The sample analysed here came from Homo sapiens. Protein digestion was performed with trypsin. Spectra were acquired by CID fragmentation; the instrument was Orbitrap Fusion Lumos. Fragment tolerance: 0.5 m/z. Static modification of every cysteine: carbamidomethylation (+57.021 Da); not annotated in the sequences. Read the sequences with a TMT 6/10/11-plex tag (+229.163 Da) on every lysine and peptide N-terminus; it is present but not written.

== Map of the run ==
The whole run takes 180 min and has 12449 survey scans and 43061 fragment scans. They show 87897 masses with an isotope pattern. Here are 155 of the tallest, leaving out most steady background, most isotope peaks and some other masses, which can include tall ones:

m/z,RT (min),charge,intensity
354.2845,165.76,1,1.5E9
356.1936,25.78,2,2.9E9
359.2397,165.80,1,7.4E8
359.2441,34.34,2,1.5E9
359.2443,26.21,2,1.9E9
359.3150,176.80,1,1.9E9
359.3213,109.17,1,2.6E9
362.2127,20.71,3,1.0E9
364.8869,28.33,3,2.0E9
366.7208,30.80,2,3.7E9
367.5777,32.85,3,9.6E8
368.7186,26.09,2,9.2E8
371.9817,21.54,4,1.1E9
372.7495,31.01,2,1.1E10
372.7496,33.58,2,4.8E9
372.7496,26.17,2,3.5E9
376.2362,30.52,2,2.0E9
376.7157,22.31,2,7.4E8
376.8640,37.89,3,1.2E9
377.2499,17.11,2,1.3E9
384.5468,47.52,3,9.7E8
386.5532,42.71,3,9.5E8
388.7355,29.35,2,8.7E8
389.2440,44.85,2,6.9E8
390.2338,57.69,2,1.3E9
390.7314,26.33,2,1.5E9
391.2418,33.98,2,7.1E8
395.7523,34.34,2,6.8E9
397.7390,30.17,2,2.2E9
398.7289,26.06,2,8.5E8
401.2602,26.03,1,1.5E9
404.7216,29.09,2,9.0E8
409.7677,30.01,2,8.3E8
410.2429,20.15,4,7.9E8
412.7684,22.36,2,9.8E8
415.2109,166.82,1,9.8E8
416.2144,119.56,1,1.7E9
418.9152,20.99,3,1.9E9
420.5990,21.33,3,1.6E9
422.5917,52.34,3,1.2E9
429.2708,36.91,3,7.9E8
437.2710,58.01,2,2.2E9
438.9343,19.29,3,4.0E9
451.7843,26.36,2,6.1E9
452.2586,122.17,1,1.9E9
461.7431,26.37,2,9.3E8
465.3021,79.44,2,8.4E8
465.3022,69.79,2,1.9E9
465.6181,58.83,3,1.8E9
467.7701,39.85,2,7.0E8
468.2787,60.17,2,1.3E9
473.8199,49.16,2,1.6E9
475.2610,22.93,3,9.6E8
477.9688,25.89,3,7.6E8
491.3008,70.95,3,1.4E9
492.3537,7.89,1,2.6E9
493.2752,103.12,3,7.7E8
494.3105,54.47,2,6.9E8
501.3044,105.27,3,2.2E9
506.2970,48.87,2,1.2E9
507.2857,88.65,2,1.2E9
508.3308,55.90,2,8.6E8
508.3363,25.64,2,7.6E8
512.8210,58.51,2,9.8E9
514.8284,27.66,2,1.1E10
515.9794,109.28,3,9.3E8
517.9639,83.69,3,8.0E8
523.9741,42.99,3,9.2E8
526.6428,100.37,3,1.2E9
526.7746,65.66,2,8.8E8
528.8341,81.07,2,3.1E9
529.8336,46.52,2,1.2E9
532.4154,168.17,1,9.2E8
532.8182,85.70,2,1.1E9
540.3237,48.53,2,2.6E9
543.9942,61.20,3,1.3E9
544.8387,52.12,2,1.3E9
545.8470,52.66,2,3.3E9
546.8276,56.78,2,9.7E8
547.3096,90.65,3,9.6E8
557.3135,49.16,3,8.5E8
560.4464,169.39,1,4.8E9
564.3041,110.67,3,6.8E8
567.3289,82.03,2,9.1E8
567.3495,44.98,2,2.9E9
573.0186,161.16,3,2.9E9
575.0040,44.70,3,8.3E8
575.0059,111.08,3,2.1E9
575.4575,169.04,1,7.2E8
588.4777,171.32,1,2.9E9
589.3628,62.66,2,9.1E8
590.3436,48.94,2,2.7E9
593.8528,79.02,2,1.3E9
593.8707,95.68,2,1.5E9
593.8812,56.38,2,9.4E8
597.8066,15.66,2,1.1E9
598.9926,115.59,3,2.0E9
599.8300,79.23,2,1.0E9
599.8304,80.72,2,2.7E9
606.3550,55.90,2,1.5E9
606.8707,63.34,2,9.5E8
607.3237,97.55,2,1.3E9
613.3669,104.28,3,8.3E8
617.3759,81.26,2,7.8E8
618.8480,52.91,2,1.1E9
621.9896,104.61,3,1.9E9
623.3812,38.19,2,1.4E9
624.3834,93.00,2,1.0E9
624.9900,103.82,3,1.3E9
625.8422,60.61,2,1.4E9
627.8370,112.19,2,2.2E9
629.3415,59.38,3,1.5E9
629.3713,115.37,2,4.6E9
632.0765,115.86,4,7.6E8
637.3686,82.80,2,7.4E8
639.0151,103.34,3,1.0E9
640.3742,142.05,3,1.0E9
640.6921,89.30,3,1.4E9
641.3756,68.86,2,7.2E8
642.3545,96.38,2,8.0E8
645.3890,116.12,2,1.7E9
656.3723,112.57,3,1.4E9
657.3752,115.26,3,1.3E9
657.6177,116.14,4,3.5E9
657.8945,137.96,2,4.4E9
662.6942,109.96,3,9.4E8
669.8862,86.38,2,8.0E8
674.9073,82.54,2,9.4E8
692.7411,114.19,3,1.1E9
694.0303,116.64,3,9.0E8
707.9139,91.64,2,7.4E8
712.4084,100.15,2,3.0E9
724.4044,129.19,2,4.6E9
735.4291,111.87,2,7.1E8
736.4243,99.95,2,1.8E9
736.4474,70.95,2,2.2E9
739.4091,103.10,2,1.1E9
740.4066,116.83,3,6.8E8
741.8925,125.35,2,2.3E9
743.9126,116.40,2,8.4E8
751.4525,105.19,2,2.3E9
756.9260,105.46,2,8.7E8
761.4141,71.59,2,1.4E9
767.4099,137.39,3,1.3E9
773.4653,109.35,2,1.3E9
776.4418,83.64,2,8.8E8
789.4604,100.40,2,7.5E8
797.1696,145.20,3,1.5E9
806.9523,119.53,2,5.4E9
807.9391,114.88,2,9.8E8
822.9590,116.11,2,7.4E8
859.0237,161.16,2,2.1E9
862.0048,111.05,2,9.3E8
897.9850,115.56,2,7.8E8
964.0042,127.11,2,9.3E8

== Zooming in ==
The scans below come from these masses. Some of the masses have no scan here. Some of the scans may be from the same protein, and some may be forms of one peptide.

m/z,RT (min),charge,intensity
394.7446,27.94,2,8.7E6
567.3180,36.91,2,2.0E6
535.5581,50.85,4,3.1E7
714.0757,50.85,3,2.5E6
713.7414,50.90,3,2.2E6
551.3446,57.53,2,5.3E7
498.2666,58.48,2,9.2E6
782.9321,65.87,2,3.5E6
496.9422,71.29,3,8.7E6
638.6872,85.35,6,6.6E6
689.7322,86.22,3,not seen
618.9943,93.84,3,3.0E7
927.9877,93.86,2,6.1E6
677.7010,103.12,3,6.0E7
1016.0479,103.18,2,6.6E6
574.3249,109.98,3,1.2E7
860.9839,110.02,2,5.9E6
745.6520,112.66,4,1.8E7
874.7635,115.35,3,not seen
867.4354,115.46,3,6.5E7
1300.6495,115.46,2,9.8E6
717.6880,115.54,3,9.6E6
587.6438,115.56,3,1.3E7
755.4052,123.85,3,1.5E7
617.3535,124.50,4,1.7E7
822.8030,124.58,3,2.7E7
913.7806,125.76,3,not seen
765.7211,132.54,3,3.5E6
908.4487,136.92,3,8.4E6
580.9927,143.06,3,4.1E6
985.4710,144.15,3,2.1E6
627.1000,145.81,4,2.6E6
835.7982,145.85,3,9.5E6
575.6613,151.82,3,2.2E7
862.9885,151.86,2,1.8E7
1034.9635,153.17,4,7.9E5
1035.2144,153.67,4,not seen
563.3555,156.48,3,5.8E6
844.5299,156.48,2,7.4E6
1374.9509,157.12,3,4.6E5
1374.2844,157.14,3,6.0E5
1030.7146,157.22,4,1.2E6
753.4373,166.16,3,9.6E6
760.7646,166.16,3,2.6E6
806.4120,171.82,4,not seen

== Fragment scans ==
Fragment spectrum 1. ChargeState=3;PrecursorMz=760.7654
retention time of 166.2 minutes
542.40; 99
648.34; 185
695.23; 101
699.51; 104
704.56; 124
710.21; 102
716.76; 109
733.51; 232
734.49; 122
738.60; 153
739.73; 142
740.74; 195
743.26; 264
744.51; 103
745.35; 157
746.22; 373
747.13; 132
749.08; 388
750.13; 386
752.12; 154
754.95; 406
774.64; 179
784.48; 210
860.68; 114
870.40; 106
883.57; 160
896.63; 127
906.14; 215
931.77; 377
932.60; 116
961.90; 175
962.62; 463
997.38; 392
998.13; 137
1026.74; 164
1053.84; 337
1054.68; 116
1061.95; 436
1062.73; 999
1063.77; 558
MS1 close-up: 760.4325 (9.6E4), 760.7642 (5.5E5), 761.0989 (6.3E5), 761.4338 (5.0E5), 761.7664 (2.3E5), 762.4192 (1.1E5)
Putative IDs: unidentified

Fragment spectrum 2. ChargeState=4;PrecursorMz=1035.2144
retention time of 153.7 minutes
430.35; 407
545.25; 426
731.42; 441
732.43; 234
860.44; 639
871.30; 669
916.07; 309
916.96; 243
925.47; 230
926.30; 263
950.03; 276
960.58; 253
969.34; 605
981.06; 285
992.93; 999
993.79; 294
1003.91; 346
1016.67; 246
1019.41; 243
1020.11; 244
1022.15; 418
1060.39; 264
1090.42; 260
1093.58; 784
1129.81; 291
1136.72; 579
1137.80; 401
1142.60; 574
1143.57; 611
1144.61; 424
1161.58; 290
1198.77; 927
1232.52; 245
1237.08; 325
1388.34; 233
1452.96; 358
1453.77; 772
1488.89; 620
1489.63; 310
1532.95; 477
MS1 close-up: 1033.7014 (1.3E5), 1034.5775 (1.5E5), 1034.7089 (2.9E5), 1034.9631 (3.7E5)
Putative IDs:
1) SMNGALAFVDTSDCTVM(+15.99)NIAEHYMASDVEWDPTGR via the M+2 peak - 0.45
2) SM(+15.99)NGALAFVDTSDCTVMNIAEHYMASDVEWDPTGR via the M+2 peak - 0.10
Too few site-determining ions to place the modification firmly.
Matched peaks (first sequence):
430.35	y(4)
545.25	y(5)
731.42	y(6)
732.43	y(6) iso1
860.44	y(7)
950.03	b(16)²⁺
1161.58	y(10)
1232.52	y(11)
1237.08	b(21)²⁺
1452.96	b(24)²⁺

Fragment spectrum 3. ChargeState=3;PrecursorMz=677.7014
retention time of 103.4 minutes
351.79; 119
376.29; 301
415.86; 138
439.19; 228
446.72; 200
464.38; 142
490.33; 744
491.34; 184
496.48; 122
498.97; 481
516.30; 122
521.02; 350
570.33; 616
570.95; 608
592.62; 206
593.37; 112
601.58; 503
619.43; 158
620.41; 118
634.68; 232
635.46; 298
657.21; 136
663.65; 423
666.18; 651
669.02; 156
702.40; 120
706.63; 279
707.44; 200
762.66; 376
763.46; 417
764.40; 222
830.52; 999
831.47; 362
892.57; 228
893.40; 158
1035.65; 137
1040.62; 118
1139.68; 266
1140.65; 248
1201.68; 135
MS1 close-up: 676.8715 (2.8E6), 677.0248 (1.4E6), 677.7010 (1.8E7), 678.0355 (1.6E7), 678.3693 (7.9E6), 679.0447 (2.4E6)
Putative IDs:
1) SQAWQPLVEGSENK - 0.99
Matched peaks:
351.79	b(4)²⁺
376.29	y(1)
415.86	b(5)²⁺
446.72	y(6)²⁺
464.38	b(6)²⁺
490.33	y(2)
491.34	y(2) iso1
496.48	y(7)²⁺
516.30	b(3)
521.02	b(7)²⁺
570.33	b(8)²⁺
601.58	y(9)²⁺
619.43	y(3)
663.65	b(10)²⁺
702.40	b(4)
762.66	b(12)-H2O²⁺
763.46	y(5)
764.40	y(5) iso1
830.52	b(5)
831.47	b(5) iso1
892.57	y(6)
893.40	y(6) iso1
1040.62	b(7)
1139.68	b(8)
1201.68	y(9)

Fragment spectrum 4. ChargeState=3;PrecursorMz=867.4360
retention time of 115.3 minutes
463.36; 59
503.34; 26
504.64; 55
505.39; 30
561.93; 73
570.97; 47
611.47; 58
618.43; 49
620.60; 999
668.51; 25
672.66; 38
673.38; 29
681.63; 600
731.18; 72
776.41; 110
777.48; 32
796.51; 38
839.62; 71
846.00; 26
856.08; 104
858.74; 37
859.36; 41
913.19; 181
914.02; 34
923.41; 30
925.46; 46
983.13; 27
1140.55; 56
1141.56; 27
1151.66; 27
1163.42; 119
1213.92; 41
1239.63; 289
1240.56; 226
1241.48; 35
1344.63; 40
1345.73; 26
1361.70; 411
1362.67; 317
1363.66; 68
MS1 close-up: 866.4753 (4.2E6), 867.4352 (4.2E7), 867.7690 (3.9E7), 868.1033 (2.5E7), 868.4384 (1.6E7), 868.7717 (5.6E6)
Putative IDs:
1) YAFGQETNVPLNNFSADQVTR - 0.99
Matched peaks:
503.34	y(4)
611.47	b(3)
618.43	y(5)
620.60	b(9)²⁺
668.51	b(4)
681.63	y(12)²⁺
731.18	y(13)²⁺
776.41	y(7)
777.48	y(7) iso1
796.51	b(5)
839.62	b(13)²⁺
913.19	b(14)²⁺
923.41	y(8)
925.46	b(6)
983.13	b(16)-H2O²⁺
1140.55	b(8)
1141.56	b(8) iso1
1151.66	y(10)
1163.42	b(19)²⁺
1239.63	b(9)
1240.56	b(9) iso1
1344.63	y(12)-NH3
1345.73	y(12)-NH3 iso1
1361.70	y(12)
1362.67	y(12) iso1

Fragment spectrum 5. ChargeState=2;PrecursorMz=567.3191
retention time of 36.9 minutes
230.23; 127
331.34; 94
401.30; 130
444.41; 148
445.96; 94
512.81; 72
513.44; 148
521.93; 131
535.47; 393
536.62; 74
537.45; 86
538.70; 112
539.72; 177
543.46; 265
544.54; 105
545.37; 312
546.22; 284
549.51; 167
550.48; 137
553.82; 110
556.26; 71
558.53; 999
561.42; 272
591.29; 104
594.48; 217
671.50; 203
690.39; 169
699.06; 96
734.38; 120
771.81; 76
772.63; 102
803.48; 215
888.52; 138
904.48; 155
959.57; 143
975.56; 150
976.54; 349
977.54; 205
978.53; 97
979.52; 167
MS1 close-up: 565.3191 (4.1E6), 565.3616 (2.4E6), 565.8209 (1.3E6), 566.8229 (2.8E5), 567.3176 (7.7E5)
Putative IDs:
1) TLVQGCAR - 0.99
Matched peaks:
331.34	b(1)
444.41	b(2)
543.46	b(3)
544.54	b(3) iso1
558.53	parent-H2O²⁺
591.29	y(5)
671.50	b(4)
690.39	y(6)
803.48	y(7)
888.52	b(6)
959.57	b(7)

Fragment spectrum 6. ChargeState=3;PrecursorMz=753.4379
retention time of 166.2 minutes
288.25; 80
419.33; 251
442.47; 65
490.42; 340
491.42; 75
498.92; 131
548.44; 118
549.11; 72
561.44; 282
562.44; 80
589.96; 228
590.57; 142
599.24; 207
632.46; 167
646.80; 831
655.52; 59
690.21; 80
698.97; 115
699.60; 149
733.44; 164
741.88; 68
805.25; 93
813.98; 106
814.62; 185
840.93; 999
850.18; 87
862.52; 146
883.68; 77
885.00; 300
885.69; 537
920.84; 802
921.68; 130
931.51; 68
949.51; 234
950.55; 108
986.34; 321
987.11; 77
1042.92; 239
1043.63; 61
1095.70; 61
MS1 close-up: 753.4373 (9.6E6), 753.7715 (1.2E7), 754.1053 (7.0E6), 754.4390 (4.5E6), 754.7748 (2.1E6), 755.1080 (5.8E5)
Putative IDs:
1) QLALEVIVTLSETAAAMLR - 0.99
Matched peaks:
288.25	y(2)
419.33	y(3)
442.47	b(6)²⁺
490.42	y(4)
491.42	y(4) iso1
498.92	b(7)²⁺
548.44	b(8)²⁺
561.44	y(5)
562.44	y(5) iso1
589.96	b(9)-H2O²⁺
599.24	b(9)²⁺
632.46	y(6)
646.80	b(10)-H2O²⁺
655.52	b(4)
690.21	b(11)-H2O²⁺
698.97	b(11)²⁺
733.44	y(7)
805.25	b(13)-H2O²⁺
813.98	b(13)²⁺
862.52	y(8)
883.68	b(6)
885.00	b(15)²⁺
920.84	b(16)²⁺
931.51	y(9)-H2O
949.51	y(9)
950.55	y(9) iso1
986.34	b(17)²⁺
1042.92	b(18)²⁺
1095.70	b(8)

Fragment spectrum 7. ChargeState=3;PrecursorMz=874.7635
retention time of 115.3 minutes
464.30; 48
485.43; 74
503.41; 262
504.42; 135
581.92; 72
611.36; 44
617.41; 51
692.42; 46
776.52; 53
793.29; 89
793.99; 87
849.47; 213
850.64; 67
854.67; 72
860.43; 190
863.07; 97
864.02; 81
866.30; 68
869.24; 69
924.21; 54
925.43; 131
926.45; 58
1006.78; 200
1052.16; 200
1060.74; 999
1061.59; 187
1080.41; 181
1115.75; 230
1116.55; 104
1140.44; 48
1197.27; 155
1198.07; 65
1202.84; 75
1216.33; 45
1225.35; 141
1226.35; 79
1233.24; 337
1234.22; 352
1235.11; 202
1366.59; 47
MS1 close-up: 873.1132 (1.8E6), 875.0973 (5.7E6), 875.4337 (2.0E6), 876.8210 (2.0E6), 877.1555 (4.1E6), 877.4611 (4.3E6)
Putative IDs: none found

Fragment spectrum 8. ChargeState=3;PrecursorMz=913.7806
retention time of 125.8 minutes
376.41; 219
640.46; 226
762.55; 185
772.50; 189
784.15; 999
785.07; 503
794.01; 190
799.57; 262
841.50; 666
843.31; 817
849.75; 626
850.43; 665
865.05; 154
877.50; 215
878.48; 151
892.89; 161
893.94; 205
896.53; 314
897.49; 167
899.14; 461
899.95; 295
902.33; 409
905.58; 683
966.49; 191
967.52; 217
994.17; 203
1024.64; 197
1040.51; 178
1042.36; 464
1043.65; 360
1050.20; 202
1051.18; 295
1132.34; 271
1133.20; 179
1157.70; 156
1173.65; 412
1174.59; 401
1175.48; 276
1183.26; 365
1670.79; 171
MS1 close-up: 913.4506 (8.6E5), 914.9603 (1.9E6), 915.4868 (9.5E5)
Putative IDs:
1) YMPDLTPQYVDDM(+15.99)DGLYTK - 0.50
2) YM(+15.99)PDLTPQYVDDMDGLYTK - 0.40
Too few site-determining ions to place the modification firmly.
Matched peaks (first sequence):
376.41	y(1)
640.46	y(3)
849.75	b(5)
899.14	b(13)-H2O²⁺
1132.34	b(17)²⁺
1157.70	b(8)-H2O
1173.65	b(18)-H2O²⁺ or y(18)²⁺

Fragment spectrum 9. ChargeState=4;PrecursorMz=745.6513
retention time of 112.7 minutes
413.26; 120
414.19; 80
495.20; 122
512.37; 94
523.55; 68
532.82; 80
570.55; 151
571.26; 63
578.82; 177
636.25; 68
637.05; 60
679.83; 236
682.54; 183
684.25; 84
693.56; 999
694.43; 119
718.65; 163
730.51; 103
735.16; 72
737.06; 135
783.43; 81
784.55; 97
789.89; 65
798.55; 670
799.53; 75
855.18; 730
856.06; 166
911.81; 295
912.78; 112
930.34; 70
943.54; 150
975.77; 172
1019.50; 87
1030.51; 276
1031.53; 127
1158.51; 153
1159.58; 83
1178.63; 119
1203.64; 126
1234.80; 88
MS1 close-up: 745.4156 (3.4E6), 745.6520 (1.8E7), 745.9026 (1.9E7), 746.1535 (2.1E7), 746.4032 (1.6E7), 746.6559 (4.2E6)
Putative IDs:
1) RLEGIENDTQPILLQSCTGLVTHR - 0.99
Matched peaks:
413.26	y(3)
512.37	y(4)
578.82	b(8)²⁺
636.25	y(11)²⁺
682.54	y(6)
783.43	y(7)
798.55	b(5) or b(12)²⁺
855.18	b(13)²⁺
911.81	b(14)²⁺
943.54	y(8)
975.77	b(15)²⁺
1019.50	b(16)²⁺
1030.51	y(9)
1031.53	y(9) iso1
1158.51	y(10)
1159.58	y(10) iso1
1234.80	b(20)²⁺

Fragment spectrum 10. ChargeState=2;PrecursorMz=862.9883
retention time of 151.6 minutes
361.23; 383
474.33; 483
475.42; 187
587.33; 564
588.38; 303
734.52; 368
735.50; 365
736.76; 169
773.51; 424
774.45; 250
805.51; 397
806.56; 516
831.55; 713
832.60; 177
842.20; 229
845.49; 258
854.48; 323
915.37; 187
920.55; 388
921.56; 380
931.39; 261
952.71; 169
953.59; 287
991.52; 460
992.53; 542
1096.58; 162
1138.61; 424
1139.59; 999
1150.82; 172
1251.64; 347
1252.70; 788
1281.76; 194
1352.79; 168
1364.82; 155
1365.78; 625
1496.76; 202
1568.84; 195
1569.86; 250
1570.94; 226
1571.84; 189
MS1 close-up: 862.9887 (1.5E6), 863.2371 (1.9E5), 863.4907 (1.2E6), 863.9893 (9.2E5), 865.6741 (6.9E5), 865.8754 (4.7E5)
Putative IDs:
1) MILFAFGSALAQAR - 0.99
Matched peaks:
361.23	b(1)
474.33	b(2)
475.42	b(2) iso1
587.33	b(3)
734.52	b(4)
773.51	y(8)
774.45	y(8) iso1
805.51	b(5)
854.48	parent-H2O²⁺
920.55	y(9)
952.71	b(6)
991.52	y(10)
1096.58	b(8)
1138.61	y(11)
1251.64	y(12)
1364.82	y(13)

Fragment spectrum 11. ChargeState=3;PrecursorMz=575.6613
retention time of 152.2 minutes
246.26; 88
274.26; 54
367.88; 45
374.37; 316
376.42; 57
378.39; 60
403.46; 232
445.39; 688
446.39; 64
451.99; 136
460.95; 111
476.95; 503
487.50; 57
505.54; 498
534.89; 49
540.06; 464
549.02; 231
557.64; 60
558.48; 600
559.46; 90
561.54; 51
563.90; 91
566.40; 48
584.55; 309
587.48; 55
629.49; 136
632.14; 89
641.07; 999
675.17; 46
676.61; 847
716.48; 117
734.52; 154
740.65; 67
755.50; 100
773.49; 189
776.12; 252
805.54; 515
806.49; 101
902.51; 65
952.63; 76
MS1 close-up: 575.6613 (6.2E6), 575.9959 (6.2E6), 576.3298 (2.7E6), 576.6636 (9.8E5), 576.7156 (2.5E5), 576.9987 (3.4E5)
Same neutral mass as scan 10, in a different charge state. The peaks in common include that scan's b(3), b(4), b(5), b(6) and y(8).
Putative IDs:
1) MILFAFGSALAQAR - 0.99
Matched peaks:
246.26	y(2)
367.88	b(4)²⁺
374.37	y(3)
378.39	y(8)-H2O²⁺
403.46	b(5)²⁺
445.39	y(4)
451.99	y(9)-H2O²⁺
460.95	y(9)²⁺
476.95	b(6)²⁺
487.50	y(10)-H2O²⁺
505.54	b(7)²⁺
540.06	b(8)-H2O²⁺
549.02	b(8)²⁺
558.48	y(5)
584.55	b(9)²⁺
587.48	b(3)
629.49	y(6)
632.14	b(10)-H2O²⁺
641.07	b(10)²⁺
676.61	b(11)²⁺
716.48	y(7)
734.52	b(4)
740.65	b(12)²⁺
755.50	y(8)-H2O
773.49	y(8)
776.12	b(13)²⁺
805.54	b(5)
806.49	b(5) iso1
902.51	y(9)-H2O
952.63	b(6)

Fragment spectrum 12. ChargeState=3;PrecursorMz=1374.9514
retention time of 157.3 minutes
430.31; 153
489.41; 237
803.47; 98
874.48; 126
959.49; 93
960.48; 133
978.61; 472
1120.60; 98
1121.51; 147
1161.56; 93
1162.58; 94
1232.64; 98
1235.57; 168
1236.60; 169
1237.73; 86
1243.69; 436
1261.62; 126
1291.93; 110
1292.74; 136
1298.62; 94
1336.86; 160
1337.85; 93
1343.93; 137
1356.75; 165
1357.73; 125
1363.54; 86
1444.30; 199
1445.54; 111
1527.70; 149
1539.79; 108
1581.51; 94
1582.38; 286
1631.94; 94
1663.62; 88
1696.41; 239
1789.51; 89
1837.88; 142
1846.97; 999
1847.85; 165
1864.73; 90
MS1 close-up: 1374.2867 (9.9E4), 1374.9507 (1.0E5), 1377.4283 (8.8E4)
Putative IDs:
1) SMNGALAFVDTSDCTVMNIAEHYMASDVEWDPTGR via the M+3 peak - 0.80
2) SMNGALAFVDTSDCTVMN(+0.98)IAEHYMASDVEWDPTGR via the M+2 peak - 0.10
The extra dalton could be deamidation or an isotope peak.
Matched peaks (first sequence):
430.31	y(4)
803.47	b(6)
874.48	b(7)
959.49	y(8)
1120.60	b(9)
1161.56	y(10)
1232.64	y(11)
1235.57	b(10)
1291.93	y(22)²⁺
1336.86	b(11)
1337.85	b(11) iso1
1363.54	y(12)
1581.51	b(27)²⁺
1663.62	y(14)
1846.97	y(16)-NH3
1847.85	y(16)-NH3 iso1

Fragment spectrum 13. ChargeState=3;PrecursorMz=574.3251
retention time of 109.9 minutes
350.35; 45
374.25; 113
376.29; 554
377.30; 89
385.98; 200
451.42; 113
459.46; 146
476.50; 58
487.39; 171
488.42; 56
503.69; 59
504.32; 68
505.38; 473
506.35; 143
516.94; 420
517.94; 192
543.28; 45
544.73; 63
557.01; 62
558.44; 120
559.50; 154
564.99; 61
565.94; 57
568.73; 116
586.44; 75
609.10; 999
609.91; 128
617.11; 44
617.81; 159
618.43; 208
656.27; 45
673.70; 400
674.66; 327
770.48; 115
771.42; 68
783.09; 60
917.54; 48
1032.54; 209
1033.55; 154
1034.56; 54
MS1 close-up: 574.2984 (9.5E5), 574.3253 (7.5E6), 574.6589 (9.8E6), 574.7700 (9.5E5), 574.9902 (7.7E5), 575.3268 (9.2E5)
Putative IDs:
1) NNQLAFDIAEK - 0.99
Matched peaks:
376.29	y(1)
377.30	y(1) iso1
385.98	b(5)²⁺
459.46	b(6)²⁺
476.50	y(6)²⁺
487.39	y(2)-H2O
505.38	y(2)
506.35	y(2) iso1
516.94	b(7)²⁺
558.44	a(3) or y(3)-H2O
559.50	y(8)-H2O²⁺ or y(3)-NH3
586.44	b(3)
609.10	b(9)²⁺
673.70	b(10)²⁺
770.48	b(5)
771.42	b(5) iso1
917.54	b(6)
1032.54	b(7)
1033.55	b(7) iso1

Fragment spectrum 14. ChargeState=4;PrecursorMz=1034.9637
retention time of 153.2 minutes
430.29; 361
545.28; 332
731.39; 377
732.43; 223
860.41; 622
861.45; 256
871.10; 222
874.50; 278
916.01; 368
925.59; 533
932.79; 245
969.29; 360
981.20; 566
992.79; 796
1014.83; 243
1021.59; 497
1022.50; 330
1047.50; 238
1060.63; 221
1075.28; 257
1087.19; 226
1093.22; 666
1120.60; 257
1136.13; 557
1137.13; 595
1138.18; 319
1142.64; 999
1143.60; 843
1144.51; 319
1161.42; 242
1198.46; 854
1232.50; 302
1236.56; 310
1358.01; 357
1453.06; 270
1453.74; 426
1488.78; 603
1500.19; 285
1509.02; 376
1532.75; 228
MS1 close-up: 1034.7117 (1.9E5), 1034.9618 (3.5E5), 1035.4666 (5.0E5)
Putative IDs:
1) SMNGALAFVDTSDCTVM(+15.99)NIAEHYMASDVEWDPTGR via the M+1 peak - 0.85
Matched peaks:
430.29	y(4)
545.28	y(5)
731.39	y(6)
732.43	y(6) iso1
860.41	y(7)
861.45	y(7) iso1
874.50	b(7)
932.79	y(16)²⁺
1021.59	b(8)
1022.50	b(8) iso1
1120.60	b(9)
1137.13	b(19)²⁺
1161.42	y(10)
1232.50	y(11)
1453.06	b(24)²⁺
1509.02	y(26)²⁺

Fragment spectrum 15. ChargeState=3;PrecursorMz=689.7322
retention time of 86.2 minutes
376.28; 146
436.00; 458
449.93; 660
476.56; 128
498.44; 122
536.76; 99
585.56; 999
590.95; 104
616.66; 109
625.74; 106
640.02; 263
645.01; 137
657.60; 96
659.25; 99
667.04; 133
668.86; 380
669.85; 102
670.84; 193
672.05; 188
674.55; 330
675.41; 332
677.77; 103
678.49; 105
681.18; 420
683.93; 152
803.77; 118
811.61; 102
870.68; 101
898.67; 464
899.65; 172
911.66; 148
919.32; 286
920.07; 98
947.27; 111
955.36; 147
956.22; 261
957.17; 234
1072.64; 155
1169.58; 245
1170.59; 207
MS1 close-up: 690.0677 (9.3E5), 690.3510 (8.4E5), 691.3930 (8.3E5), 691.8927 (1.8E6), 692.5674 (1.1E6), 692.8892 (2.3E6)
Putative IDs:
1) KTPLPPGEDVIASER - 0.90
Matched peaks:
449.93	b(4)²⁺
498.44	b(5)²⁺
536.76	y(10)²⁺
585.56	y(11)²⁺
640.02	b(8)²⁺
674.55	y(6)
683.93	parent-H2O³⁺
803.77	b(11)²⁺
870.68	a(4)
898.67	b(4)
899.65	b(4) iso1
947.27	b(14)²⁺
1072.64	y(10)
1169.58	y(11)
1170.59	y(11) iso1

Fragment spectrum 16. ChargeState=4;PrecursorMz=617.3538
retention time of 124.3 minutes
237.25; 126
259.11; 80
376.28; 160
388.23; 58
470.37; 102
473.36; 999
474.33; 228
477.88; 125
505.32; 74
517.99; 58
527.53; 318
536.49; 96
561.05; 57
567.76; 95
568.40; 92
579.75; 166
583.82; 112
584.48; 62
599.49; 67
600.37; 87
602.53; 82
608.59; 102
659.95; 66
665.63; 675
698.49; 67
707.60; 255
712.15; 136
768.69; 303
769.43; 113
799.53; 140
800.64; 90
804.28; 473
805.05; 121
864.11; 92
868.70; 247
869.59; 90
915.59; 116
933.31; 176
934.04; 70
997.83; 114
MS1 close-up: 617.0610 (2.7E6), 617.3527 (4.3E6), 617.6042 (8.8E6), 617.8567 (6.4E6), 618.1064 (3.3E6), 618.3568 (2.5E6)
Putative IDs:
1) LVAGQQQVLQQLAEEEPK - 0.90
Matched peaks:
237.25	y(2)²⁺
376.28	y(1)
473.36	y(2)
474.33	y(2) iso1
527.53	b(8)²⁺
583.82	b(9)²⁺
602.53	y(3)
698.49	b(5)
707.60	y(10)²⁺
712.15	b(11)²⁺
768.69	b(12)²⁺
804.28	b(13)²⁺
868.70	b(14)²⁺
933.31	b(15)²⁺
997.83	b(16)²⁺

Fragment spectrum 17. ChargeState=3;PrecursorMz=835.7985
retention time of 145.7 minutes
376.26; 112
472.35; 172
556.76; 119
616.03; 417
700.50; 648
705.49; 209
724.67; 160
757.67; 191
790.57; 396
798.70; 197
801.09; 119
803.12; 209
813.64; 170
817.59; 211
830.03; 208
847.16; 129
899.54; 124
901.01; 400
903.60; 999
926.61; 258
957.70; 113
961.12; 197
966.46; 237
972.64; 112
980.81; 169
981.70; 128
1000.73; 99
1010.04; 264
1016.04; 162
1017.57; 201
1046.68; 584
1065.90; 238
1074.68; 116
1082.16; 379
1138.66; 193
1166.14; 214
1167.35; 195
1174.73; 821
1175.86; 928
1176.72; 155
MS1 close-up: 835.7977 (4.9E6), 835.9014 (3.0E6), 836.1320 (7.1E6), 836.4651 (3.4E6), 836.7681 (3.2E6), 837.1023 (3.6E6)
Putative IDs:
1) LELDILPLQEANAELSEK with a sodium ion in place of a proton (+21.982 Da); the site is not settled - 0.90
Matched peaks:
376.26	y(1)
472.35	b(2)
700.50	b(4)
705.49	y(4)
790.57	y(12)²⁺
813.64	b(5)
830.03	parent-H2O³⁺
847.16	y(13)²⁺
901.01	b(14)²⁺
903.60	y(14)²⁺
926.61	b(6)
957.70	b(15)²⁺
961.12	y(15)²⁺
1017.57	y(16)²⁺
1065.90	b(17)²⁺
1082.16	y(17)²⁺

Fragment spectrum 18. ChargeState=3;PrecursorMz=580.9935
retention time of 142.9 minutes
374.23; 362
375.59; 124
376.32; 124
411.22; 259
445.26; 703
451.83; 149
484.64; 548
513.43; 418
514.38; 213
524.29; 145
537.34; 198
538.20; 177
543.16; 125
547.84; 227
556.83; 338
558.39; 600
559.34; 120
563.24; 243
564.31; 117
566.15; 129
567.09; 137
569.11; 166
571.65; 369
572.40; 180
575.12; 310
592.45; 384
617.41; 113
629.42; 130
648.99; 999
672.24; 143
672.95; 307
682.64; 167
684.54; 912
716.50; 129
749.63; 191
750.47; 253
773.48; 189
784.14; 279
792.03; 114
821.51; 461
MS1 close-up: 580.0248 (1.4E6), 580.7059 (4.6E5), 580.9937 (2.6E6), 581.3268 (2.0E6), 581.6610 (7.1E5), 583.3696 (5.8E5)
Compared with scan 11, the neutral mass is about 16.00 Da heavier. The peaks in common include that scan's y(3), y(4), y(5), y(6), y(7) and y(8). Moved by the same mass, divided by the ion's charge: that scan's b(4) to 750.47, b(5) to 821.51, b(7)²⁺ to 513.43, b(8)²⁺ to 556.83, b(9)²⁺ to 592.45.
Putative IDs:
1) M(+15.99)ILFAFGSALAQAR - 0.99
Matched peaks:
374.23	y(3)
445.26	y(4)
513.43	b(7)²⁺
547.84	b(8)-H2O²⁺
556.83	b(8)²⁺
558.39	y(5)
559.34	y(5) iso1
575.12	parent-H2O³⁺
592.45	b(9)²⁺
629.42	y(6)
648.99	b(10)²⁺
684.54	b(11)²⁺
716.50	y(7)
750.47	b(4)
773.48	y(8)
784.14	b(13)²⁺
821.51	b(5)

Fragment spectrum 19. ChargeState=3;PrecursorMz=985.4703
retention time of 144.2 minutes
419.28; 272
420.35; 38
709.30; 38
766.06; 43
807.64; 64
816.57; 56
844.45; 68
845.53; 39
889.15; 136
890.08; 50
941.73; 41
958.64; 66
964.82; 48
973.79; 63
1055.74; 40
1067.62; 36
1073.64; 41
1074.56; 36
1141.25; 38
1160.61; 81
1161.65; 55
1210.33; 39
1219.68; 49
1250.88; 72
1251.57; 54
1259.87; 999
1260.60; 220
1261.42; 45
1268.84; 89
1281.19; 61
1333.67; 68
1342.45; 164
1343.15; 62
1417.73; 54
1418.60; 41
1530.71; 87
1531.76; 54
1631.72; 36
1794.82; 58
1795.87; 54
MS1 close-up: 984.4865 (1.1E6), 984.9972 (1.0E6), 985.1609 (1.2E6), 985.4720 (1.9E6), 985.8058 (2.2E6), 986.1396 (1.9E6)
Putative IDs:
1) SFDENGFDYLLTYSDNPQTVFPR - 0.90
Matched peaks:
419.28	y(3)
420.35	y(3) iso1
766.06	b(11)²⁺
807.64	b(12)-H2O²⁺
816.57	b(12)²⁺
844.45	y(7)
845.53	y(7) iso1
889.15	b(13)-H2O²⁺
958.64	y(8)
1073.64	y(9)
1074.56	y(9) iso1
1160.61	y(10)
1161.65	y(10) iso1
1210.33	b(19)-H2O²⁺
1259.87	b(20)-H2O²⁺
1268.84	b(20)²⁺
1342.45	b(21)²⁺
1417.73	b(10)
1418.60	b(10) iso1
1530.71	b(11)
1531.76	b(11) iso1
1631.72	b(12)
1794.82	b(13)
1795.87	b(13) iso1

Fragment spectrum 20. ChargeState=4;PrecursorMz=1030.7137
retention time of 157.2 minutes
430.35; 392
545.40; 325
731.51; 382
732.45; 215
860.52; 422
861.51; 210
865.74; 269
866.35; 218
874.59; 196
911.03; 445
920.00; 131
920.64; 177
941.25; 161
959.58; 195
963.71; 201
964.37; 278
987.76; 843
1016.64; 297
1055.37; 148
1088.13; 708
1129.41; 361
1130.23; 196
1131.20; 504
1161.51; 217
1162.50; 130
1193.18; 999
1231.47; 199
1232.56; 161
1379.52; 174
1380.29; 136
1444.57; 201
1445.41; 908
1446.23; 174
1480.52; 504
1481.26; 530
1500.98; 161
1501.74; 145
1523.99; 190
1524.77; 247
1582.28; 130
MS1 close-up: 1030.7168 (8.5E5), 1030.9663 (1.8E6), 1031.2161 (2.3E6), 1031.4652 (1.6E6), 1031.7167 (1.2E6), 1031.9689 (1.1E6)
Putative IDs:
1) SMNGALAFVDTSDCTVMNIAEHYMASDVEWDPTGR - 0.90
Matched peaks:
430.35	y(4)
545.40	y(5)
731.51	y(6)
732.45	y(6) iso1
860.52	y(7)
861.51	y(7) iso1
874.59	b(7)
959.58	y(8)
1129.41	b(19)²⁺
1161.51	y(10) or y(20)²⁺
1379.52	b(23)²⁺
1444.57	b(24)²⁺
1480.52	b(25)²⁺
1500.98	y(26)²⁺
1523.99	b(26)²⁺

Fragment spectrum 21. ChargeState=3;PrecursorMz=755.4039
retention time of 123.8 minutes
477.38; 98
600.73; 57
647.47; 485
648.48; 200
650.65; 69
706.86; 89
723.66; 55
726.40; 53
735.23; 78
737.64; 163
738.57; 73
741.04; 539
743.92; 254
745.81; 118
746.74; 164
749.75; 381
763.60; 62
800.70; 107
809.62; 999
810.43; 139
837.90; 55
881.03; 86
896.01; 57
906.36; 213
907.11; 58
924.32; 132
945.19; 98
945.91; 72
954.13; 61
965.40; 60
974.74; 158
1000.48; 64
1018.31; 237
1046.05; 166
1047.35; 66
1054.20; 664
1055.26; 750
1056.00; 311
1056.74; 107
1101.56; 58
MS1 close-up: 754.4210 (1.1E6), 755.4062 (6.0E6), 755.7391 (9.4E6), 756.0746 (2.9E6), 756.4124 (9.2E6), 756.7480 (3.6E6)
Putative IDs:
1) STGFETLVVTSEDGITK and a sodium ion in place of a proton (+21.982 Da), position not fixed by the fragments - 0.90
Matched peaks:
477.38	y(2)
600.73	y(9)²⁺
647.47	y(4)
648.48	y(4) iso1
650.65	y(10)²⁺
706.86	y(11)²⁺
741.04	b(12)²⁺
749.75	parent-H2O³⁺
809.62	b(13)²⁺
837.90	b(14)²⁺
924.32	y(15)²⁺
945.19	b(16)²⁺
974.74	y(16)²⁺
1000.48	y(7)
1101.56	y(8)

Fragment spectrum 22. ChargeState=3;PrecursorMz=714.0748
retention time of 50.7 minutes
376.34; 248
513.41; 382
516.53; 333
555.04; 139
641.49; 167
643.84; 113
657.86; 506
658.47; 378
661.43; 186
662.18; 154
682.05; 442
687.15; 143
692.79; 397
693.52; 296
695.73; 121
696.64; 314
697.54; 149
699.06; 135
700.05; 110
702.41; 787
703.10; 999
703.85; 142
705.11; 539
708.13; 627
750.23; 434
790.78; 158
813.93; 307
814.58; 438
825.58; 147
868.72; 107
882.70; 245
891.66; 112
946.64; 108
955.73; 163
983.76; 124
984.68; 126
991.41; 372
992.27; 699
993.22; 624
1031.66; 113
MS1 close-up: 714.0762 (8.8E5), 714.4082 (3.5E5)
Putative IDs:
1) SNEKNPGELAQHK via the M+1 peak - 0.98
Matched peaks:
376.34	y(1)
513.41	y(2)
516.53	b(5)²⁺
555.04	y(8)²⁺
641.49	y(3)
657.86	b(8)²⁺
708.13	parent-H2O³⁺
750.23	b(10)²⁺
790.78	y(10)²⁺
813.93	b(11)²⁺
825.58	y(5)
882.70	b(12)²⁺
1031.66	b(5)

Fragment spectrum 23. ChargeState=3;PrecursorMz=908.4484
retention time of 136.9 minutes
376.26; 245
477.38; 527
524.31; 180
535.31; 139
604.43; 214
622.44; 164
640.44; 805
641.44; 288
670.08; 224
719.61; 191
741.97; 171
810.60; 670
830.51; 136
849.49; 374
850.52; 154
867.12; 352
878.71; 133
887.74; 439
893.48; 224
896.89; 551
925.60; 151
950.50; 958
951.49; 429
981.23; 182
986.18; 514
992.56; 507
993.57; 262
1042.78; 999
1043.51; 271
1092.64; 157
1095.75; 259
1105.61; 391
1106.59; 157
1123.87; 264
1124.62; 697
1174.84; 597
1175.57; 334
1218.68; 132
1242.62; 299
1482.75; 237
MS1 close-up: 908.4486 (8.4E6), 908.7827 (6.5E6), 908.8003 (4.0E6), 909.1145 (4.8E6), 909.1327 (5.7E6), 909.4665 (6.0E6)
Putative IDs:
1) YMPDLTPQYVDDMDGLYTK - 0.99
Matched peaks:
376.26	y(1)
477.38	y(2)
524.31	b(2)
622.44	y(3)-H2O
640.44	y(3)
641.44	y(3) iso1
670.08	b(9)²⁺
719.61	b(10)²⁺
810.60	y(5)
849.49	b(5)
850.52	b(5) iso1
878.71	y(13)-H2O²⁺
887.74	y(13)²⁺
925.60	y(6)
950.50	b(6)
951.49	b(6) iso1
986.18	b(15)²⁺
1042.78	b(16)²⁺
1123.87	b(17)²⁺
1174.84	b(18)²⁺
1175.57	b(8)

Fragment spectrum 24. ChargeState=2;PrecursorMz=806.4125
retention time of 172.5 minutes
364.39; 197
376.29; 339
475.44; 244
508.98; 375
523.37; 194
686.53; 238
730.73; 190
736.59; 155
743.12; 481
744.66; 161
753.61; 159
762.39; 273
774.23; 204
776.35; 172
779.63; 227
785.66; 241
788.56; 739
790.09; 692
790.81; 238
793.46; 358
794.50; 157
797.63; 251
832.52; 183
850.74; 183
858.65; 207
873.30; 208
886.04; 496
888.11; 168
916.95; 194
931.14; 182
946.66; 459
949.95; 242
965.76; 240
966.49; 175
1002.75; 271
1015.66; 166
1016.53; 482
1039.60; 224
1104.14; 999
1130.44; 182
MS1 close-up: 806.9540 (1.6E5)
Putative IDs: no confident match

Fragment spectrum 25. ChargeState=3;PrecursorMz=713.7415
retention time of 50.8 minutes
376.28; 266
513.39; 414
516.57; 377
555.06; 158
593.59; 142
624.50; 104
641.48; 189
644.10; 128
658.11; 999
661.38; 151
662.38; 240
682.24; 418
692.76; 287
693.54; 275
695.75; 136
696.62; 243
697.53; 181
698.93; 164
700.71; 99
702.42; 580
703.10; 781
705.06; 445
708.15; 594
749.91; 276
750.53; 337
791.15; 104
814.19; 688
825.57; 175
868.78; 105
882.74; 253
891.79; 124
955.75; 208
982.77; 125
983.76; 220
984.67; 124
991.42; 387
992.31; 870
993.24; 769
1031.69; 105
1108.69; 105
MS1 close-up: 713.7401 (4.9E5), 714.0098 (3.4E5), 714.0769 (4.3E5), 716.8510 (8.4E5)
Putative IDs:
1) SNEKNPGELAQHK - 0.99
Matched peaks:
376.28	y(1)
513.39	y(2)
516.57	b(5)²⁺
555.06	y(8)²⁺
593.59	b(7)²⁺
624.50	y(3)-NH3
641.48	y(3)
658.11	b(8)²⁺
708.15	parent-H2O³⁺
749.91	b(10)²⁺
814.19	b(11)²⁺
825.57	y(5)
882.74	b(12)²⁺
1031.69	b(5)
1108.69	y(8)

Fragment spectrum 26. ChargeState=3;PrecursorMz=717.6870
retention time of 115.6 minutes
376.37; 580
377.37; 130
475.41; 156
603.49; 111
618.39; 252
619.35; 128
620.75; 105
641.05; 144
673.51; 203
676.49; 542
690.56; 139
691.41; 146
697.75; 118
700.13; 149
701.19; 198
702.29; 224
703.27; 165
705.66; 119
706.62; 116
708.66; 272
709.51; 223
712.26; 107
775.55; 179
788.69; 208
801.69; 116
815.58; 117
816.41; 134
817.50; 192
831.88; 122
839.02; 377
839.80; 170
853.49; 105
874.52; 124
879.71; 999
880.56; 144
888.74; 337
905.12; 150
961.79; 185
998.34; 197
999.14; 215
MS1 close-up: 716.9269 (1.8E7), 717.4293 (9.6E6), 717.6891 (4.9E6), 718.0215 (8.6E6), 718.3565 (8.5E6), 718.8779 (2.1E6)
Putative IDs:
1) MESLYQCGFDDTVK - 0.90
Matched peaks:
376.37	y(1)
377.37	y(1) iso1
475.41	y(2)
673.51	b(9)²⁺ or y(4)-H2O
690.56	b(4)
691.41	y(4)
831.88	y(12)²⁺
839.02	b(12)²⁺
853.49	b(5)
879.71	b(13)-H2O²⁺
888.74	b(13)²⁺

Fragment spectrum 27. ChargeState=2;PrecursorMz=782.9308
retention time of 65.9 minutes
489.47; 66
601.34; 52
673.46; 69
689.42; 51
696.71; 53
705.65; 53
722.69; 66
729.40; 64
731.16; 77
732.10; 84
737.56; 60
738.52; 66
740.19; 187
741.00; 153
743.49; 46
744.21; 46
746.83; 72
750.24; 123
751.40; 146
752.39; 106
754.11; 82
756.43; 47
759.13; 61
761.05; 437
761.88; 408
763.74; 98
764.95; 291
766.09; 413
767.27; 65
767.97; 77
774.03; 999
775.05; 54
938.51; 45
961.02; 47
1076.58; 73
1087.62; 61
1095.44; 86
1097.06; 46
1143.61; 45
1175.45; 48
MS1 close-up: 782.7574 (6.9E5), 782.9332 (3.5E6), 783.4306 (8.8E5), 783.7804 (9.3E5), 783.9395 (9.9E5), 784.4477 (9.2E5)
Putative IDs: no reliable match

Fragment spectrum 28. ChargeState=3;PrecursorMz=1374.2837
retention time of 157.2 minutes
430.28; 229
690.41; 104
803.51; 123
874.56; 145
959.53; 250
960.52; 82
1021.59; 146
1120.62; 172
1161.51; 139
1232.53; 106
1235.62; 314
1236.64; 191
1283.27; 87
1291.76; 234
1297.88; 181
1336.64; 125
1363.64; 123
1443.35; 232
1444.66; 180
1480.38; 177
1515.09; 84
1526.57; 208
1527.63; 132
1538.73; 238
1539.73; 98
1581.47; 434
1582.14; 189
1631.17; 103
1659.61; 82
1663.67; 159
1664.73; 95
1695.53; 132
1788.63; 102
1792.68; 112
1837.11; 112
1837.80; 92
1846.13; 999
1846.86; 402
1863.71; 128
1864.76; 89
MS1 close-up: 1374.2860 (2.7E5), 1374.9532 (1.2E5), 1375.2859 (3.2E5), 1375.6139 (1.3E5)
Putative IDs:
1) SMNGALAFVDTSDCTVMNIAEHYMASDVEWDPTGR via the M+1 peak - 0.95
Matched peaks:
430.28	y(4)
690.41	b(5)
803.51	b(6)
874.56	b(7)
959.53	y(8)
960.52	y(8) iso1
1021.59	b(8)
1120.62	b(9)
1161.51	y(10)
1232.53	y(11)
1235.62	b(10)
1236.64	b(10) iso1
1291.76	y(22)²⁺
1297.88	b(22)²⁺
1336.64	b(11)
1363.64	y(12)
1443.35	y(25)²⁺
1444.66	b(24)²⁺
1480.38	b(25)²⁺
1526.57	y(13)
1527.63	y(13) iso1
1538.73	b(13)
1539.73	b(13) iso1
1581.47	b(27)²⁺
1631.17	b(28)²⁺
1659.61	y(29)²⁺
1663.67	y(14)
1664.73	y(14) iso1
1695.53	b(29)²⁺
1788.63	b(30)²⁺
1792.68	y(15)
1837.11	y(33)²⁺ or b(31)-H2O²⁺
1846.13	b(31)²⁺
1846.86	y(16)-NH3
1863.71	y(16)
1864.76	y(16) iso1

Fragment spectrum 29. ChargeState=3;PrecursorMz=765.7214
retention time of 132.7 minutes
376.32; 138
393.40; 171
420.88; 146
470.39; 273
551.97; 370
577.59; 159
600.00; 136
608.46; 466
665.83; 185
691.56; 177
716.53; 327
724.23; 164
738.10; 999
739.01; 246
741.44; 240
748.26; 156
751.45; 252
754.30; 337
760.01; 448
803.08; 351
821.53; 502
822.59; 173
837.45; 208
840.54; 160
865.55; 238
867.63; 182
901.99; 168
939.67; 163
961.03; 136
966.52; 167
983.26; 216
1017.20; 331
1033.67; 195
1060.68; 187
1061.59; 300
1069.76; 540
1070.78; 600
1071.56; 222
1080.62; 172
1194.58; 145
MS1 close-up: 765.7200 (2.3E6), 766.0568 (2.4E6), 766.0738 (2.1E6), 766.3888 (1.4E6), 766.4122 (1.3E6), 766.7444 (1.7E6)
Putative IDs:
1) TSPTTPEASATNSPCTSK - 0.75
Matched peaks:
376.32	y(1)
724.23	y(4)
738.10	b(13)²⁺
741.44	y(12)²⁺
760.01	parent-H2O³⁺
821.53	y(5)
822.59	y(5) iso1
840.54	y(14)²⁺
939.67	y(16)²⁺
983.26	y(17)²⁺
1194.58	y(9)

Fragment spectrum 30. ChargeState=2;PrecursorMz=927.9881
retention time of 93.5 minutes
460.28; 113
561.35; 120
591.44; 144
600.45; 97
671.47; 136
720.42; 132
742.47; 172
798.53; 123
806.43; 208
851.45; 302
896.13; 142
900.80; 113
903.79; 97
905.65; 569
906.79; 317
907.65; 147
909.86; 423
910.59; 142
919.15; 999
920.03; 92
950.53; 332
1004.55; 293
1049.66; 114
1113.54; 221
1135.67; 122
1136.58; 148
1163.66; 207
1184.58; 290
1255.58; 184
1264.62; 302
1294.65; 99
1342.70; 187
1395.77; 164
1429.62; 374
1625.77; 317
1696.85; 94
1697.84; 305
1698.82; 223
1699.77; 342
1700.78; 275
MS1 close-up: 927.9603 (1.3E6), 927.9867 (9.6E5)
Putative IDs:
1) TETMNVVMETNK - 0.99
Matched peaks:
460.28	b(2)
561.35	b(3)
591.44	y(3)
720.42	y(4)
806.43	b(5)
851.45	y(5)
905.65	b(6)
906.79	b(6) iso1
919.15	parent-H2O²⁺
950.53	y(6)
1004.55	b(7)
1049.66	y(7)
1135.67	b(8)
1163.66	y(8)
1264.62	b(9)
1294.65	y(9)
1395.77	y(10)

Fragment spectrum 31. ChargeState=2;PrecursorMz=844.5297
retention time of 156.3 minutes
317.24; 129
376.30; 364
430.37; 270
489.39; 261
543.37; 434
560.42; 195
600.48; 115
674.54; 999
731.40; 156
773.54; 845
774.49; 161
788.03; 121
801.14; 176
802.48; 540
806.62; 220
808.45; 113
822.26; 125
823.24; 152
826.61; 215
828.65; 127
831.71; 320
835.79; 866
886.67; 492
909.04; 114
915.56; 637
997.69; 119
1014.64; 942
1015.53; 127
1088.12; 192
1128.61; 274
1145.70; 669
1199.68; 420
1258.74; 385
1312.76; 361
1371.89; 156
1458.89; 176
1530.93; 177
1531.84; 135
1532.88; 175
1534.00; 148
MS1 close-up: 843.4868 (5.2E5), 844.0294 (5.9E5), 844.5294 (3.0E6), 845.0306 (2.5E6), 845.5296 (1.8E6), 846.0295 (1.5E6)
Putative IDs:
1) SIIMQIVNALK - 0.99
Matched peaks:
317.24	b(1)
376.30	y(1)
430.37	b(2)
489.39	y(2)
543.37	b(3)
560.42	y(3)
674.54	y(4)
773.54	y(5)
774.49	y(5) iso1
802.48	b(5)
835.79	parent-H2O²⁺
886.67	y(6)
915.56	b(6)
997.69	b(7)-NH3 or y(7)-NH3
1014.64	y(7)
1015.53	y(7) iso1
1128.61	b(8)
1145.70	y(8)
1199.68	b(9)
1258.74	y(9)
1312.76	b(10)
1371.89	y(10)

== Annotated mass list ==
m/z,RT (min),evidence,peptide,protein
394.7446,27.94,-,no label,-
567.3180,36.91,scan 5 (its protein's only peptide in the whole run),TLVQGCAR,ASAP3 (rests on one peptide)
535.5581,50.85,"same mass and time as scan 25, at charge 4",SNEKNPGELAQHK,SVIL
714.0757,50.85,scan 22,SNEKNPGELAQHK via the M+1 peak,SVIL
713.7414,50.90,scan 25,SNEKNPGELAQHK,SVIL
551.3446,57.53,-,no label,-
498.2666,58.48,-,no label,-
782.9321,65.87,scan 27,no label,-
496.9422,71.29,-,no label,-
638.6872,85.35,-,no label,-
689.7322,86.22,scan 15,KTPLPPGEDVIASER,TRAPPC11
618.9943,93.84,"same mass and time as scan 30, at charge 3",TETMNVVMETNK,TPR
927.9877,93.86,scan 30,TETMNVVMETNK,TPR
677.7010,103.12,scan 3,SQAWQPLVEGSENK,SVIL
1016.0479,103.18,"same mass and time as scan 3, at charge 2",SQAWQPLVEGSENK,SVIL
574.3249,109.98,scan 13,NNQLAFDIAEK,MICAL3
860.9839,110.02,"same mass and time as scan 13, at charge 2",NNQLAFDIAEK,MICAL3
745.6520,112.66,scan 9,RLEGIENDTQPILLQSCTGLVTHR,SVIL
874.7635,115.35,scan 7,no label,-
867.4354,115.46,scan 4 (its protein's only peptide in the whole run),YAFGQETNVPLNNFSADQVTR,NDUFA2 (rests on one peptide)
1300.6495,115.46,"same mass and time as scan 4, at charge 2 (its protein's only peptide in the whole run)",YAFGQETNVPLNNFSADQVTR,NDUFA2 (rests on one peptide)
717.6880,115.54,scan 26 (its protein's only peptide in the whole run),MESLYQCGFDDTVK,PNPLA4 (rests on one peptide)
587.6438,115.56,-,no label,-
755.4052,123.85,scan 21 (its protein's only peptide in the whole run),"STGFETLVVTSEDGITK and a sodium ion in place of a proton (+21.982 Da), position not fixed by the fragments",ECI2 (rests on one peptide)
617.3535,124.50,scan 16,LVAGQQQVLQQLAEEEPK,PLCB3
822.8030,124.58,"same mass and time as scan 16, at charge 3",LVAGQQQVLQQLAEEEPK,PLCB3
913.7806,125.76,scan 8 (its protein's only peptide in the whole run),YMPDLTPQYVDDM(+15.99)DGLYTK (site uncertain),NOL9 (rests on one peptide)
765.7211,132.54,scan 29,TSPTTPEASATNSPCTSK (uncertain),-
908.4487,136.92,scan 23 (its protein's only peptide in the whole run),YMPDLTPQYVDDMDGLYTK,NOL9 (rests on one peptide)
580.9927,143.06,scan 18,M(+15.99)ILFAFGSALAQAR,MRPL37
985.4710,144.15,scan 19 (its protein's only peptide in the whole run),SFDENGFDYLLTYSDNPQTVFPR,STARD7 (rests on one peptide)
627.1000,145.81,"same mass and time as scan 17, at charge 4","LELDILPLQEANAELSEK, carrying a sodium ion in place of a proton (+21.982 Da) at an undetermined site",TPR
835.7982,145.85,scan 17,LELDILPLQEANAELSEK + a sodium ion in place of a proton (+21.982 Da) (site open),TPR
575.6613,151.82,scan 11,MILFAFGSALAQAR,MRPL37
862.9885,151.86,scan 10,MILFAFGSALAQAR,MRPL37
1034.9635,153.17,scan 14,SMNGALAFVDTSDCTVM(+15.99)NIAEHYMASDVEWDPTGR via the M+1 peak,EIF3B
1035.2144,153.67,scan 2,SMNGALAFVDTSDCTVM(+15.99)NIAEHYMASDVEWDPTGR via the M+2 peak (only a guess),"EIF3B, if the peptide is right"
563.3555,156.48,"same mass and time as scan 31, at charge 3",SIIMQIVNALK,TLK2
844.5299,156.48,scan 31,SIIMQIVNALK,TLK2
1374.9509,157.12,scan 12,SMNGALAFVDTSDCTVMNIAEHYMASDVEWDPTGR via the M+3 peak (uncertain),EIF3B
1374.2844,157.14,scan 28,SMNGALAFVDTSDCTVMNIAEHYMASDVEWDPTGR via the M+1 peak,EIF3B
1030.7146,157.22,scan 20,SMNGALAFVDTSDCTVMNIAEHYMASDVEWDPTGR,EIF3B
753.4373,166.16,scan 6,QLALEVIVTLSETAAAMLR,IPO5
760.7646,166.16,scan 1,no label,-
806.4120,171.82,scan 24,no label,-

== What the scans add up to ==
- Scans 3, 9, 22 and 25: 3 peptides of Supervillin (SVIL, O95425). These scans cover residues 10-33, 928-941 and 1688-1700 of its 2214 residues.
- Scans 17 and 30: 2 peptides of Nucleoprotein TPR (TPR, P12270). These scans cover residues 1266-1277 and 1300-1317 of its 2363 residues.